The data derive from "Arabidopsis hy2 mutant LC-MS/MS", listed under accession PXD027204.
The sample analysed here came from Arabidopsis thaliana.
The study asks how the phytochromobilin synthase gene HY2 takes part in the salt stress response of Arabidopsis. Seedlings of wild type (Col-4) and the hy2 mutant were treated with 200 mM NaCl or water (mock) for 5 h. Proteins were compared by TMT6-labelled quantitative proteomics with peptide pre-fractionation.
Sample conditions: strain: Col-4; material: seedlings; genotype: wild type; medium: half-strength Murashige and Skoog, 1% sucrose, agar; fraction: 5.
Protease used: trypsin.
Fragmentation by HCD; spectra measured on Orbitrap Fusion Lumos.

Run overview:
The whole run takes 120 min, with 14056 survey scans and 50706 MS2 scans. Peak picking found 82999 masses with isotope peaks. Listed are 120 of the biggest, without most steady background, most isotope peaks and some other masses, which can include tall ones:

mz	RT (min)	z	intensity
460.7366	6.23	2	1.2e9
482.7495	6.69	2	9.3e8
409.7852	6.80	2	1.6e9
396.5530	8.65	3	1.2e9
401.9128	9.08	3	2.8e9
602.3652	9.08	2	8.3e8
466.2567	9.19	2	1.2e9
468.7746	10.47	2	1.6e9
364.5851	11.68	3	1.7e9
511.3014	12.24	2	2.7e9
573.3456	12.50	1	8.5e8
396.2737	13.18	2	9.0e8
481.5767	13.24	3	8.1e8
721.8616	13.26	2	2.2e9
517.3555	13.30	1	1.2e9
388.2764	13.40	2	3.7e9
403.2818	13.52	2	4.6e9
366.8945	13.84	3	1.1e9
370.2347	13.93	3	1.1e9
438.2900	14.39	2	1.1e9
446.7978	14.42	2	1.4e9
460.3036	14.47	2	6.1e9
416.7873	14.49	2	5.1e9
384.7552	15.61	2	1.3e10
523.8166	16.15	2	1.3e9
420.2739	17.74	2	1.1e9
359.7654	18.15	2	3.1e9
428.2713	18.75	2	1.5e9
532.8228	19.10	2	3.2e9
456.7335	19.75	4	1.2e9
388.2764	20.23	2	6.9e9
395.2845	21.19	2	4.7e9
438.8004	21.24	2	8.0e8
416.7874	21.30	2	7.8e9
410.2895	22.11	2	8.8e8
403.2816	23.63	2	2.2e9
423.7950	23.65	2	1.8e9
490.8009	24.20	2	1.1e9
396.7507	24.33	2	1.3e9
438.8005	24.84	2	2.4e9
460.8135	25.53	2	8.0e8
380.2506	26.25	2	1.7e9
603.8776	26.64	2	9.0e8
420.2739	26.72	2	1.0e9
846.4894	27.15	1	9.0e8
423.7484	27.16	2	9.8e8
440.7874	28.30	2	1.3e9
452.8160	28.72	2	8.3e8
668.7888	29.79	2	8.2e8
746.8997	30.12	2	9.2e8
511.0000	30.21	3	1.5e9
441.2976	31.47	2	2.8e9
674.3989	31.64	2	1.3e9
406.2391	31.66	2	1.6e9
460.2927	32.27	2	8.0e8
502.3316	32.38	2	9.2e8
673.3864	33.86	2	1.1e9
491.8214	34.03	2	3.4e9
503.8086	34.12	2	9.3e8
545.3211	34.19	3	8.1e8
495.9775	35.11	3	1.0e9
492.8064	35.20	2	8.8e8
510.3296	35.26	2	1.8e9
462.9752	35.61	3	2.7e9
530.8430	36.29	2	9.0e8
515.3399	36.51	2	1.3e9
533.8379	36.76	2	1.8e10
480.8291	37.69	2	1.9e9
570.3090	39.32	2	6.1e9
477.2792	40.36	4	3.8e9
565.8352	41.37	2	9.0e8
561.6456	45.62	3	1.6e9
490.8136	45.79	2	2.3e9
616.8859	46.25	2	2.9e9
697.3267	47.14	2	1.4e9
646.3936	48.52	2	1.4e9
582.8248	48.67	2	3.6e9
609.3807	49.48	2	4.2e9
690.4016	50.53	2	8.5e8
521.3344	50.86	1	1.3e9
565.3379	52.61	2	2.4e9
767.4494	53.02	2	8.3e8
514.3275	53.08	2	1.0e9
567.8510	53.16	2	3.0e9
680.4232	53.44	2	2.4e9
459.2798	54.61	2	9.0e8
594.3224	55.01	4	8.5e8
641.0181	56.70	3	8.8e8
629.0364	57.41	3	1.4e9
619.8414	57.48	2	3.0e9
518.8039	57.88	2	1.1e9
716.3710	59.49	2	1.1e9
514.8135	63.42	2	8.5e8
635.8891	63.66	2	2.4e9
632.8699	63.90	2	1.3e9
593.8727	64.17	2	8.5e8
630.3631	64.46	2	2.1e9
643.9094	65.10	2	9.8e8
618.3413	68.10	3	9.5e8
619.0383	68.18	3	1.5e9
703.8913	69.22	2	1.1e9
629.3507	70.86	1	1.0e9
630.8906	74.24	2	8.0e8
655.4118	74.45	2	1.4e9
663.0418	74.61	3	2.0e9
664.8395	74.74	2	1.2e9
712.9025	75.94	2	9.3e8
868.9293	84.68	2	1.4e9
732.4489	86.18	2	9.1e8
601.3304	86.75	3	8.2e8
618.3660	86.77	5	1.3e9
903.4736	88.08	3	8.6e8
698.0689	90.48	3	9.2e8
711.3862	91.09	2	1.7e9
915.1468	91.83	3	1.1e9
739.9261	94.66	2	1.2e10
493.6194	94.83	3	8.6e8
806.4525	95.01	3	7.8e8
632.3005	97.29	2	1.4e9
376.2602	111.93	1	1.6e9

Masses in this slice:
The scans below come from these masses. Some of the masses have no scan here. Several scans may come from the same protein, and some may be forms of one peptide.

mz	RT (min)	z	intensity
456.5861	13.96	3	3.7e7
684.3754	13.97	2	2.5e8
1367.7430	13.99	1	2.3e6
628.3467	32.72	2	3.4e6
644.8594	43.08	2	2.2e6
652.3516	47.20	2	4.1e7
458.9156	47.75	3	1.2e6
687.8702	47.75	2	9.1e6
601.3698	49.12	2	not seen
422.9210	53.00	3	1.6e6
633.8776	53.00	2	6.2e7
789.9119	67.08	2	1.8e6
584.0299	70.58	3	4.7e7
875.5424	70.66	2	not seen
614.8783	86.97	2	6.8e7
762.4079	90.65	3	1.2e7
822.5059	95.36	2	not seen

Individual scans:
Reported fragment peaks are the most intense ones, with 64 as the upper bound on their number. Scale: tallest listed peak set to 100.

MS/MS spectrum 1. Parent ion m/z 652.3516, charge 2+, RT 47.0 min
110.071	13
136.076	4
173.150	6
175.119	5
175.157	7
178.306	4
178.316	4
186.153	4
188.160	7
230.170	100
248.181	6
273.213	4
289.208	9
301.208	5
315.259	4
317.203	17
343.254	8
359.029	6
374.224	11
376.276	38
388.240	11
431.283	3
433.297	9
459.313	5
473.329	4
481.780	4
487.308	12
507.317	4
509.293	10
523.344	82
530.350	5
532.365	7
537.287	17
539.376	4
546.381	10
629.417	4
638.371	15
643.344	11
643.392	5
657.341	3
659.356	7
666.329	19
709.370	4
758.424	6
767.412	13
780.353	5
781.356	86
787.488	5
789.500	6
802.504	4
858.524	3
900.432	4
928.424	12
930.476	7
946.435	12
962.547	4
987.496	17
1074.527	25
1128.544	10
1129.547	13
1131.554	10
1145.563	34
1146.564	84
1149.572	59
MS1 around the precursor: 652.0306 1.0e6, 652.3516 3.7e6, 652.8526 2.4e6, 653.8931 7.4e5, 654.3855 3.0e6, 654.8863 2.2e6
Interpretation: [TMT6plex]-SGYEDFK[TMT6plex]
Chance of being right: 99%
Competing matches: -
From: Protein MET1, chloroplastic (MET1, Q94BS2)
Fragment assignments:
mz,ion
136.076,Imm-Y
230.170,tag ion
289.208,a1
317.203,b1
374.224,b2
376.276,y1
509.293,a3
523.344,y2
537.287,b3
638.371,y3
643.344,parent-H2O++
666.329,b4
767.412,y4
781.356,b5
900.432,a6
928.424,b6
930.476,y5
987.496,y6

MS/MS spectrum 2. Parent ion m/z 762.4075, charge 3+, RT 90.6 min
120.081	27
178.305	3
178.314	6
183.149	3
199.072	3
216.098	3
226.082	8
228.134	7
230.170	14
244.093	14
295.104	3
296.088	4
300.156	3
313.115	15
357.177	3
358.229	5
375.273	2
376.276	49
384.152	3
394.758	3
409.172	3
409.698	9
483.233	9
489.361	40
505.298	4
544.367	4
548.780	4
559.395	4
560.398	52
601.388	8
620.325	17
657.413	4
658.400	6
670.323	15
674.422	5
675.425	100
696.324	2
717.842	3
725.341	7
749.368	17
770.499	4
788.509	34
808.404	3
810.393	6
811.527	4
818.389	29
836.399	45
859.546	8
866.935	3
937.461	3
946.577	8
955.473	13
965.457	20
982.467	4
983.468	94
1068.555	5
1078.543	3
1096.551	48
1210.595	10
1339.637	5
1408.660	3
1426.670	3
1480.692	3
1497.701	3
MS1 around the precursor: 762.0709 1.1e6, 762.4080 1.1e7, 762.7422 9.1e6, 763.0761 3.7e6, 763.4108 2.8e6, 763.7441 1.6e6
Interpretation: [TMT6plex]-QFDESFINESAIN[Deamidated]AIK[TMT6plex]
Chance of being right: 99%
Competing matches: -
From: Protein MET1, chloroplastic (MET1, Q94BS2)
Fragment assignments:
mz,ion
120.081,Imm-F
216.098,int. NE-CO
226.082,int. NE-H2O
228.134,int. IN
230.170,tag ion
244.093,int. NE
300.156,int. AIN[Deamidated]
357.177,int. INE
358.229,b1
376.276,y1
394.758,y5++
489.361,y2
505.298,b2
560.398,y3
620.325,b3
657.413,y4-H2O
658.400,y4-NH3
675.425,y4
749.368,b4
788.509,y5
808.404,a5
818.389,b5-H2O
836.399,b5
859.546,y6
946.577,y7
955.473,a6
965.457,b6-H2O
983.468,b6
1068.555,a7
1078.543,b7-H2O
1096.551,b7
1210.595,b8
1339.637,b9
1408.660,b10-H2O
1426.670,b10
1480.692,b11-NH3
1497.701,b11

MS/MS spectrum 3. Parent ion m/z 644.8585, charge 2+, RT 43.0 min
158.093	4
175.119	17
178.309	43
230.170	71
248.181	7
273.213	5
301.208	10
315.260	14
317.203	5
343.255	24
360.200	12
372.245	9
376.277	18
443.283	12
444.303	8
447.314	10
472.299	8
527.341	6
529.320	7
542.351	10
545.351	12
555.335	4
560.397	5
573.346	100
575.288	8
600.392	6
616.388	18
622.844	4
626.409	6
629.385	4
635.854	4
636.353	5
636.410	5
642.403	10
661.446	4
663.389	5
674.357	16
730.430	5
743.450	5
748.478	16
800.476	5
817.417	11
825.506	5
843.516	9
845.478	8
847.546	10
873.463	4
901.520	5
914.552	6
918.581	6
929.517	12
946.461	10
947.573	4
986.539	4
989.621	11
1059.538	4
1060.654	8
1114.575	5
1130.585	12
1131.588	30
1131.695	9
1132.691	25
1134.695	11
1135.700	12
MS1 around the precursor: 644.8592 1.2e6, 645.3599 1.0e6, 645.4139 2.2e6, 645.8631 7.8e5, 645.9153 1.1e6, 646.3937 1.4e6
Interpretation: [TMT6plex]-LEGLTGEGQR
Chance of being right: 99%
Competing matches: -
From: Stearoyl-[acyl-carrier-protein] 9-desaturase 6, chloroplastic (S-ACP-DES6, Q84VY3)
Fragment assignments:
mz,ion
158.093,y1-NH3
175.119,y1
230.170,tag ion
315.260,a1
343.255,b1
360.200,y3
444.303,a2
472.299,b2
529.320,b3
635.854,parent-H2O++
636.353,parent-H2O++ isotope
642.403,b4
743.450,b5
800.476,b6
817.417,y8
901.520,a7
929.517,b7
946.461,y9
986.539,b8
Likely co-fragmented peptide: [TMT6plex]-AAAVSTLAK[TMT6plex] (2+), giving b2 372.245, y1 376.277, b3 443.283, y2 447.314, b4 542.351, y3 560.397, b5 629.385, y4 661.446, b6 730.430, y5 748.478, b7 843.516, y6 847.546, b8 914.552, y7 918.581, y8 989.621

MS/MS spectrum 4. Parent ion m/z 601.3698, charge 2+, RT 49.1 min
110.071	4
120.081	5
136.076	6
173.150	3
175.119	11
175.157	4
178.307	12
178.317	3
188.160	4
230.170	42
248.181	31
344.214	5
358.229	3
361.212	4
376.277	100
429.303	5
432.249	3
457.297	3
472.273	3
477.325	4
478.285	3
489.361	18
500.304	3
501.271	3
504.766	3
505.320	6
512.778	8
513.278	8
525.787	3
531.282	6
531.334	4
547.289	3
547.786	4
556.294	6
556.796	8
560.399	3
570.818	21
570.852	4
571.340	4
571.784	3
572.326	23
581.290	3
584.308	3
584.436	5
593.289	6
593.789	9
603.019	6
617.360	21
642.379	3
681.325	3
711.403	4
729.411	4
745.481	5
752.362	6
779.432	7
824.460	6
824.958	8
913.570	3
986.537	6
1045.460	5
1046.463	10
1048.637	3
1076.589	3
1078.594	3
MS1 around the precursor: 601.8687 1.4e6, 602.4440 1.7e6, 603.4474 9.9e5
Interpretation: [TMT6plex]-LNNASPK[TMT6plex]
Chance of being right: 55%
Competing matches: -
From: Single-stranded DNA-binding protein WHY3, chloroplastic (WHY3, Q66GR6), if the peptide is right
Fragment assignments:
mz,ion
230.170,tag ion
376.277,y1
429.303,a2
457.297,b2
571.340,b3
642.379,b4
711.403,b5-H2O
729.411,b5

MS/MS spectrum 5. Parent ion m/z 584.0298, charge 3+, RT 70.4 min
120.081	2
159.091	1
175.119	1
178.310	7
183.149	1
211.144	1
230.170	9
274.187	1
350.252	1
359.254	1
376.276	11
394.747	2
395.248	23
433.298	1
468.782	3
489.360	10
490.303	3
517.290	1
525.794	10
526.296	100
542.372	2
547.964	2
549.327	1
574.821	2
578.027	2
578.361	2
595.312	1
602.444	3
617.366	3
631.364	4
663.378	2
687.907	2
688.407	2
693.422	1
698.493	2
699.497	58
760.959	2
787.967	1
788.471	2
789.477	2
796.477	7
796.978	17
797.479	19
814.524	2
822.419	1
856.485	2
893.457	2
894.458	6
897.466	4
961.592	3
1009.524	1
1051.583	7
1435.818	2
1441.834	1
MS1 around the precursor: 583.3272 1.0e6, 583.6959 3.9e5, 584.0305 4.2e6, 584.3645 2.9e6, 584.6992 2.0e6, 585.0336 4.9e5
Interpretation: [TMT6plex]-SK[TMT6plex]DFDPLLK[TMT6plex]
Chance of being right: 99%
Competing matches: -
From: Protein MET1, chloroplastic (MET1, Q94BS2)
Fragment assignments:
mz,ion
120.081,Imm-F
183.149,int. PL-CO
211.144,int. PL
230.170,tag ion
350.252,y4++
376.276,y1
395.248,b3++
468.782,b4++
489.360,y2
517.290,b5-H2O++
526.296,b5++
574.821,b6++
578.027,parent-H2O+++
578.361,parent-H2O+++ isotope
602.444,y3
631.364,b7++
687.907,b8++
688.407,b8++ isotope
699.497,y4
814.524,y5
961.592,y6
1051.583,b5

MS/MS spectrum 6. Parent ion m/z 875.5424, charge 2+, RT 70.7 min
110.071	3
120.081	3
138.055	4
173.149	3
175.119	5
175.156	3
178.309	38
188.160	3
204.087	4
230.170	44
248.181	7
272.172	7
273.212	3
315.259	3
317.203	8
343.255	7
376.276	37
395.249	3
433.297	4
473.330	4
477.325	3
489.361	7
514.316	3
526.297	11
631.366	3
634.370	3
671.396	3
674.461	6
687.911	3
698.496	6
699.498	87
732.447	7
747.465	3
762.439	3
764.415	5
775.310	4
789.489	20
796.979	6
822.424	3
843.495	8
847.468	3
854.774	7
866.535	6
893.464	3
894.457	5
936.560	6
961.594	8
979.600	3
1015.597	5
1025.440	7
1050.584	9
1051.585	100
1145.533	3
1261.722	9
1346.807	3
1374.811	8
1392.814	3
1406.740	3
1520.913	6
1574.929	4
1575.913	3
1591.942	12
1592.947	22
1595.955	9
The same neutral mass as scan 5, at another charge and at about the same time. Shared peaks include scan 5's b5, b5++, b7++, b8++, y1, y2, y4 and y6.
Interpretation: [TMT6plex]-SK[TMT6plex]DFDPLLK[TMT6plex]
Chance of being right: 99%
Competing matches: -
From: Protein MET1, chloroplastic (MET1, Q94BS2)
Fragment assignments:
mz,ion
120.081,Imm-F
230.170,tag ion
317.203,b1
376.276,y1
489.361,y2
526.297,b5++
631.366,b7++
674.461,b2
687.911,b8++
699.498,y4
789.489,b3
866.535,parent-H2O++
936.560,b4
961.594,y6
1051.585,b5
1261.722,b7
1346.807,a8
1374.811,b8

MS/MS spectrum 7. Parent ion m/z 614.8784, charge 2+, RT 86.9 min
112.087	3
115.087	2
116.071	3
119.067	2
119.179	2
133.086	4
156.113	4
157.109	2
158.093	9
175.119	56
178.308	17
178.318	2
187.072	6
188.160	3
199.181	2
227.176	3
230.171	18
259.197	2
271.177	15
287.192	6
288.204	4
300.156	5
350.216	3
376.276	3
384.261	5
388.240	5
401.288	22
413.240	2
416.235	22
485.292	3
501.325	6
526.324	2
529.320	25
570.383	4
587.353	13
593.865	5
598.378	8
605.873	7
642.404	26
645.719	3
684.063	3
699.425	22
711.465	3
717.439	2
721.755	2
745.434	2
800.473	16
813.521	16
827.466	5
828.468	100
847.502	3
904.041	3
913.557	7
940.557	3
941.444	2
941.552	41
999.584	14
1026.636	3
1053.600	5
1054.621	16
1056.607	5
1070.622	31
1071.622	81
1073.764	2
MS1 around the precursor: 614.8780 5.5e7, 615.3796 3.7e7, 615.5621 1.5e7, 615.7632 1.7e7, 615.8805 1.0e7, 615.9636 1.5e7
Interpretation: [TMT6plex]-GELIGEILR
Chance of being right: 99%
Competing matches: -
From: Thioredoxin-like protein CDSP32, chloroplastic (CDSP32, Q9SGS4)
Fragment assignments:
mz,ion
112.087,Imm-R-NH3
157.109,y1-H2O
158.093,y1-NH3
175.119,y1
187.072,int. GE
199.181,int. LI-CO
227.176,int. LI
230.171,tag ion
259.197,a1
271.177,y2-NH3
287.192,b1
288.204,y2
300.156,int. IGE
384.261,y3-NH3
388.240,a2
401.288,y3
413.240,int. ELIG
416.235,b2
501.325,a3
529.320,b3
587.353,y5
605.873,parent-H2O++
642.404,b4
699.425,b5
800.473,a6
813.521,y7
828.468,b6
913.557,a7
941.552,b7

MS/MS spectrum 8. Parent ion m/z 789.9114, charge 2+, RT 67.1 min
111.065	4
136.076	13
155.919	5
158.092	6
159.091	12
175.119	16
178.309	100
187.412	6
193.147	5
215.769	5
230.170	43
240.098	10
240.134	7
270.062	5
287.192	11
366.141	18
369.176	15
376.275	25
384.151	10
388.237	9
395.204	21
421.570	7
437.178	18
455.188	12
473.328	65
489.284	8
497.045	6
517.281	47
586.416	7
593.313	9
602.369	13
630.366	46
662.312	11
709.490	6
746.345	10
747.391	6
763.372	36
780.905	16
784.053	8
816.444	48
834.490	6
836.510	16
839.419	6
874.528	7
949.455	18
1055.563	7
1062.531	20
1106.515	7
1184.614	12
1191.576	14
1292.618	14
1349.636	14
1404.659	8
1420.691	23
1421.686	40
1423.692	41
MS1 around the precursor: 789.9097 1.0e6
Interpretation: [TMT6plex]-GTEIWPAAEYGR
Chance of being right: 99%
Competing matches: -
From: Protein MET1, chloroplastic (MET1, Q94BS2)
Fragment assignments:
mz,ion
136.076,Imm-Y
158.092,y1-NH3
159.091,Imm-W
175.119,y1
230.170,tag ion
240.134,int. PAA
287.192,b1
369.176,int. PAAE
388.237,b2
395.204,y3
489.284,a3
517.281,b3
602.369,a4
630.366,b4
746.345,y7-NH3
763.372,y7
780.905,parent-H2O++
816.444,b5
949.455,y8
1055.563,b8
1062.531,y9
1184.614,b9
1191.576,y10
1292.618,y11

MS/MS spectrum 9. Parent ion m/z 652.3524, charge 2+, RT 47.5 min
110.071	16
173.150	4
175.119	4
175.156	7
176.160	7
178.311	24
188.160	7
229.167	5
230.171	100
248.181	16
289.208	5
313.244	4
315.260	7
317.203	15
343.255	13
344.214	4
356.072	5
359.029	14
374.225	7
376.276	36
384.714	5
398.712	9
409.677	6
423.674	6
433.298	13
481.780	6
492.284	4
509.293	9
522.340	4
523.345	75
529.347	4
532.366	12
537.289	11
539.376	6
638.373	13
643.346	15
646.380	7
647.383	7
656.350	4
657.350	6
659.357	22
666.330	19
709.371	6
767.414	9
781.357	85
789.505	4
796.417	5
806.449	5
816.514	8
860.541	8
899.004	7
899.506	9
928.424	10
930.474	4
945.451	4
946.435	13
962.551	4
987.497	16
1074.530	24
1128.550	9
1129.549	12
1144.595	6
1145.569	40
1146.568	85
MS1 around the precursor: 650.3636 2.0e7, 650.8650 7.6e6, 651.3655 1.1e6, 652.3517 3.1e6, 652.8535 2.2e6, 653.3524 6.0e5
The same precursor as scan 1. Shared peaks include that scan's b5, b6, y1, y2, y3, y4, y5 and y6.
Interpretation: [TMT6plex]-SGYEDFK[TMT6plex]
Chance of being right: 99%
Competing matches: -
From: Protein MET1, chloroplastic (MET1, Q94BS2)
Fragment assignments:
mz,ion
230.171,tag ion
289.208,a1
317.203,b1
374.225,b2
376.276,y1
509.293,a3
523.345,y2
537.289,b3
638.373,y3
643.346,parent-H2O++
666.330,b4
767.414,y4
781.357,b5
928.424,b6
930.474,y5
987.497,y6

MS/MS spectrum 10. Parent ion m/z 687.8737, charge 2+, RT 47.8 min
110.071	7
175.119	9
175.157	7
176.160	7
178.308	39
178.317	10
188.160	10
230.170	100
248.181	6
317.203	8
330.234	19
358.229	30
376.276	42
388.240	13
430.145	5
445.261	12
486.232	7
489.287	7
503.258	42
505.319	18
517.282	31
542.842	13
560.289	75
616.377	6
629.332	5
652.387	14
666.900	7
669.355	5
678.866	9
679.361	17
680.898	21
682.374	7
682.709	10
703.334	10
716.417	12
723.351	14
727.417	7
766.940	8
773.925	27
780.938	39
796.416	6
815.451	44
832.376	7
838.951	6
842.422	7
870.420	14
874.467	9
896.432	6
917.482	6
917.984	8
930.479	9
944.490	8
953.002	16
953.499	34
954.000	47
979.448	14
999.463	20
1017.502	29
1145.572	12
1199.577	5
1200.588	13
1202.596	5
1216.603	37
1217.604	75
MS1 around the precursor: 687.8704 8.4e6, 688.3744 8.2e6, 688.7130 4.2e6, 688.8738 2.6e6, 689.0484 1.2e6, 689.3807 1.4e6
Interpretation: [TMT6plex]-QSDYFEK[TMT6plex]
Chance of being right: 90%
Competing matches: -
From: Single-stranded DNA-binding protein WHY3, chloroplastic (WHY3, Q66GR6)
Fragment assignments:
mz,ion
230.170,tag ion
330.234,a1
358.229,b1
376.276,y1
445.261,b2
505.319,y2
560.289,b3
652.387,y3
678.866,parent-H2O++
679.361,parent-NH3++
723.351,b4
815.451,y4
842.422,a5
870.420,b5
930.479,y5
999.463,b6
1017.502,y6
Likely co-fragmented peptide: [TMT6plex]-SAEPIK[TMT6plex]FEAEPSSGR (3+), giving y1 175.119, b2 388.240, y5 503.258, b3 517.282, y7 703.334, b5 727.417, y8 832.376, y9 979.448

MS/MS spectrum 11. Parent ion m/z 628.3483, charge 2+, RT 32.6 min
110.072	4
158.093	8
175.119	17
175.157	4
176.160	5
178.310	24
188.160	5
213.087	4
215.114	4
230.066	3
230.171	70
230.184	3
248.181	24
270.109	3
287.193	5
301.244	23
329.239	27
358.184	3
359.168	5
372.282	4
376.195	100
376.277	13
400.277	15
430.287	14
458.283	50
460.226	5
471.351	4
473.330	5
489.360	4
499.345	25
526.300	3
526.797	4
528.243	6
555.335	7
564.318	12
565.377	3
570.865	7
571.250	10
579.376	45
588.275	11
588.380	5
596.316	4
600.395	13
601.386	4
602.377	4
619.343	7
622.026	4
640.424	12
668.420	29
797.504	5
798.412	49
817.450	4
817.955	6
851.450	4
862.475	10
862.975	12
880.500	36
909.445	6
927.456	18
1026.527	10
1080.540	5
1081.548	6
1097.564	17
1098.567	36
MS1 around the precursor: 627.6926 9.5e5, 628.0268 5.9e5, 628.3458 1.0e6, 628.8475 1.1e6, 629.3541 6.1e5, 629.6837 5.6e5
Interpretation: [TMT6plex]-VEPLPDGSGR
Chance of being right: 99%
Competing matches: -
From: Single-stranded DNA-binding protein WHY3, chloroplastic (WHY3, Q66GR6)
Fragment assignments:
mz,ion
158.093,y1-NH3
175.119,y1
213.087,int. PD
215.114,y2-NH3
230.171,tag ion
270.109,int. PDG
301.244,a1
329.239,b1
358.184,y4-H2O
359.168,y4-NH3
376.195,y4
430.287,a2
458.283,b2
555.335,b3
571.250,y6-NH3
588.275,y6
619.343,parent-H2O++
640.424,a4
668.420,b4
798.412,y8
880.500,b6
909.445,y9-H2O
927.456,y9

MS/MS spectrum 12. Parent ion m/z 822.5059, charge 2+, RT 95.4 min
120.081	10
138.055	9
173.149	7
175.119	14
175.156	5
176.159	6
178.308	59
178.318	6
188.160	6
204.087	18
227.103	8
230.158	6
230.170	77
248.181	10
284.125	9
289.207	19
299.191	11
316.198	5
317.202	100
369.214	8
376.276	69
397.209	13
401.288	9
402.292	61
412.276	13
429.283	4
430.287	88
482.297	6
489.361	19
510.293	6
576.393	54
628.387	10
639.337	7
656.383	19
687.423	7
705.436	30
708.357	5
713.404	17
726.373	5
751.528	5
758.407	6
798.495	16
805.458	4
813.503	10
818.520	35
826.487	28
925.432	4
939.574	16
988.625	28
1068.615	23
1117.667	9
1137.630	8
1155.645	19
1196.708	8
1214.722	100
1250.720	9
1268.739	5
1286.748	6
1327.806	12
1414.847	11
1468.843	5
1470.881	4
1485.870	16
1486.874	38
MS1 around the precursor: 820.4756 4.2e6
Interpretation: [TMT6plex]-SLPEGLLESIK[TMT6plex]
Chance of being right: 99%
Competing matches: -
From: Isocitrate dehydrogenase [NAD] regulatory subunit 2, mitochondrial (IDH2, P93032)
Fragment assignments:
mz,ion
227.103,int. PE
230.170,tag ion
284.125,int. PEG
289.207,a1
317.202,b1
376.276,y1
397.209,int. LPEG
402.292,a2
412.276,b2-H2O
430.287,b2
489.361,y2
510.293,int. PEGLL
576.393,y3
628.387,a4
639.337,int. PEGLLE
656.383,b4
687.423,y4-H2O
705.436,y4
713.404,b5
798.495,a6
813.503,parent-H2O++
818.520,y5
826.487,b6
939.574,b7
988.625,y7
1068.615,b8
1117.667,y8
1137.630,b9-H2O
1155.645,b9
1196.708,y9-H2O
1214.722,y9
1250.720,b10-H2O
1268.739,b10
1327.806,y10

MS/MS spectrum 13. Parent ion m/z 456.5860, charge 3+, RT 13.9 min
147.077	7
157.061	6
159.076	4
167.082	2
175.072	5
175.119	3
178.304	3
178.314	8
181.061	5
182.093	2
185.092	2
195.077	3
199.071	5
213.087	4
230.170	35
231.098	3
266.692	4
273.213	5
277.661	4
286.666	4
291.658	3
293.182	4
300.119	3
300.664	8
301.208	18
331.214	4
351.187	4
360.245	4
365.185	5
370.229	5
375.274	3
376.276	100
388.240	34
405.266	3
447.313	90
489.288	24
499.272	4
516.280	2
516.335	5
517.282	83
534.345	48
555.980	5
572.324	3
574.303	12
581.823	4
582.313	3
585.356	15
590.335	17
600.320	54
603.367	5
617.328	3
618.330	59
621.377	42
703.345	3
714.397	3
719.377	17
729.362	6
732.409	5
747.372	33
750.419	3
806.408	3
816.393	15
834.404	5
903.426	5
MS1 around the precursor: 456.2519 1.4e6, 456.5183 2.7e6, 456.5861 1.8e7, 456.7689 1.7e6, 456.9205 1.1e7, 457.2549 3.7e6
Interpretation: [TMT6plex]-ASETESSAK[TMT6plex]
Chance of being right: 99%
Competing matches: -
From: Protein MET1, chloroplastic (MET1, Q94BS2)
Fragment assignments:
mz,ion
147.077,int. SS-CO
157.061,int. SS-H2O
159.076,int. SA
175.072,int. SS
213.087,int. ET-H2O
230.170,tag ion
231.098,int. ET
273.213,a1
301.208,b1
360.245,a2
370.229,b2-H2O
376.276,y1
388.240,b2
447.313,y2
489.288,a3
499.272,b3-H2O
516.335,y3-H2O
517.282,b3
534.345,y3
590.335,a4
600.320,b4-H2O
603.367,y4-H2O
618.330,b4
621.377,y4
719.377,a5
729.362,b5-H2O
732.409,y5-H2O
747.372,b5
750.419,y5
806.408,a6
816.393,b6-H2O
834.404,b6
903.426,b7-H2O

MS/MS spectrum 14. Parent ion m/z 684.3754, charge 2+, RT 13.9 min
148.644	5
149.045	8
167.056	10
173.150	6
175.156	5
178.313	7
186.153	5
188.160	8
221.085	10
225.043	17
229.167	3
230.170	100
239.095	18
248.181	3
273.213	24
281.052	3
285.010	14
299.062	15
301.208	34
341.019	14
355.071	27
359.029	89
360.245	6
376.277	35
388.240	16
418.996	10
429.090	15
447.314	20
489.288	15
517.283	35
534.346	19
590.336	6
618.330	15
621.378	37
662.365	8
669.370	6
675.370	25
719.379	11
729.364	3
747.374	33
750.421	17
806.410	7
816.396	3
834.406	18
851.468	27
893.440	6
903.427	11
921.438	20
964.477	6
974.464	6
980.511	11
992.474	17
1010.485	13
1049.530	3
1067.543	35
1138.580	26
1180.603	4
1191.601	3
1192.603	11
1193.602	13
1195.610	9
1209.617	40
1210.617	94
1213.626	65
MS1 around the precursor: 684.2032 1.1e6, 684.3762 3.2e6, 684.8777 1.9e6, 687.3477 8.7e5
The same neutral mass as scan 13, in a different charge state and at about the same time. Recurring here: scan 13's b4, b5, b6, y1, y2, y3, y4 and y5.
Interpretation: [TMT6plex]-ASETESSAK[TMT6plex]
Chance of being right: 99%
Competing matches: -
From: Protein MET1, chloroplastic (MET1, Q94BS2)
Fragment assignments:
mz,ion
230.170,tag ion
273.213,a1
301.208,b1
360.245,a2
376.277,y1
388.240,b2
447.314,y2
489.288,a3
517.283,b3
534.346,y3
590.336,a4
618.330,b4
621.378,y4
675.370,parent-H2O++
719.379,a5
729.364,b5-H2O
747.374,b5
750.421,y5
806.410,a6
816.396,b6-H2O
834.406,b6
851.468,y6
893.440,a7
903.427,b7-H2O
921.438,b7
964.477,a8
974.464,b8-H2O
980.511,y7
992.474,b8
1049.530,y8-H2O
1067.543,y8

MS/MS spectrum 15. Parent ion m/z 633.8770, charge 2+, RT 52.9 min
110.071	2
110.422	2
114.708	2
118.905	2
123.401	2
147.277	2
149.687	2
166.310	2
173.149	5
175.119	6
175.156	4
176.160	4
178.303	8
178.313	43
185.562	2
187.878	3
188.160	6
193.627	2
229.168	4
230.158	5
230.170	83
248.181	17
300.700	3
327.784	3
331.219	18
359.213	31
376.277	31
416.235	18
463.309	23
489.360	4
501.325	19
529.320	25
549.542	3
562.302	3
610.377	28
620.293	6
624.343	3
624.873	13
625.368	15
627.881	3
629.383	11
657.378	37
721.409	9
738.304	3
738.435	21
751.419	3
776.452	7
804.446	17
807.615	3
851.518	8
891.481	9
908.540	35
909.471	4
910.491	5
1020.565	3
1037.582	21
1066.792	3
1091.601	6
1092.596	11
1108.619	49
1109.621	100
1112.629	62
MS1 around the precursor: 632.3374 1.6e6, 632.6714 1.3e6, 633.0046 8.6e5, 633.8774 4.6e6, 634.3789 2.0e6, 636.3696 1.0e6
Interpretation: [TMT6plex]-EGLQFSK[TMT6plex]
Chance of being right: 99%
Competing matches: -
From: Protein MET1, chloroplastic (MET1, Q94BS2)
Fragment assignments:
mz,ion
230.170,tag ion
331.219,a1
359.213,b1
376.277,y1
416.235,b2
463.309,y2
501.325,a3
529.320,b3
610.377,y3
624.873,parent-H2O++
625.368,parent-NH3++
629.383,a4
657.378,b4
721.409,y4-NH3
738.435,y4
776.452,a5
804.446,b5
851.518,y5
891.481,b6
908.540,y6

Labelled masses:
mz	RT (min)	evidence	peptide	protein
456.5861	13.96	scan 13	[TMT6plex]-ASETESSAK[TMT6plex]	MET1
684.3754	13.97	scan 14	[TMT6plex]-ASETESSAK[TMT6plex]	MET1
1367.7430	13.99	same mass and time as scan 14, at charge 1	[TMT6plex]-ASETESSAK[TMT6plex]	MET1
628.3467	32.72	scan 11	[TMT6plex]-VEPLPDGSGR	WHY3
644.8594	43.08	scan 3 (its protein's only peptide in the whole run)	[TMT6plex]-LEGLTGEGQR	S-ACP-DES6 (rests on one peptide)
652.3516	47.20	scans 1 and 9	[TMT6plex]-SGYEDFK[TMT6plex]	MET1
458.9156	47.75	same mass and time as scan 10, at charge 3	[TMT6plex]-QSDYFEK[TMT6plex]	WHY3
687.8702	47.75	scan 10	[TMT6plex]-QSDYFEK[TMT6plex]	WHY3
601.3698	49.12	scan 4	[TMT6plex]-LNNASPK[TMT6plex] (uncertain)	WHY3, if the peptide is right
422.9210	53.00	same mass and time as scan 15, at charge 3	[TMT6plex]-EGLQFSK[TMT6plex]	MET1
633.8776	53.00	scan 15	[TMT6plex]-EGLQFSK[TMT6plex]	MET1
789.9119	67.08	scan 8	[TMT6plex]-GTEIWPAAEYGR	MET1
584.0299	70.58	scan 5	[TMT6plex]-SK[TMT6plex]DFDPLLK[TMT6plex]	MET1
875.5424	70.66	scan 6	[TMT6plex]-SK[TMT6plex]DFDPLLK[TMT6plex]	MET1
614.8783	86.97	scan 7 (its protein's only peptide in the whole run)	[TMT6plex]-GELIGEILR	CDSP32 (rests on one peptide)
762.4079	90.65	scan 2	[TMT6plex]-QFDESFINESAIN[Deamidated]AIK[TMT6plex]	MET1
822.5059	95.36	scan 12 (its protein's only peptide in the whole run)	[TMT6plex]-SLPEGLLESIK[TMT6plex]	IDH2 (rests on one peptide)

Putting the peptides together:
- Scans 1, 2, 5, 6, 8, 9, 13, 14 and 15: 6 peptides of Protein MET1, chloroplastic (MET1, Q94BS2). These scans cover residues 65-73, 140-151, 223-229, 283-289 and 303-327 of its 335 residues.
- Scans 10 and 11: 2 peptides of Single-stranded DNA-binding protein WHY3, chloroplastic (WHY3, Q66GR6). These scans cover residues 60-66 and 186-195 of its 268 residues. Scan 4 may belong here too.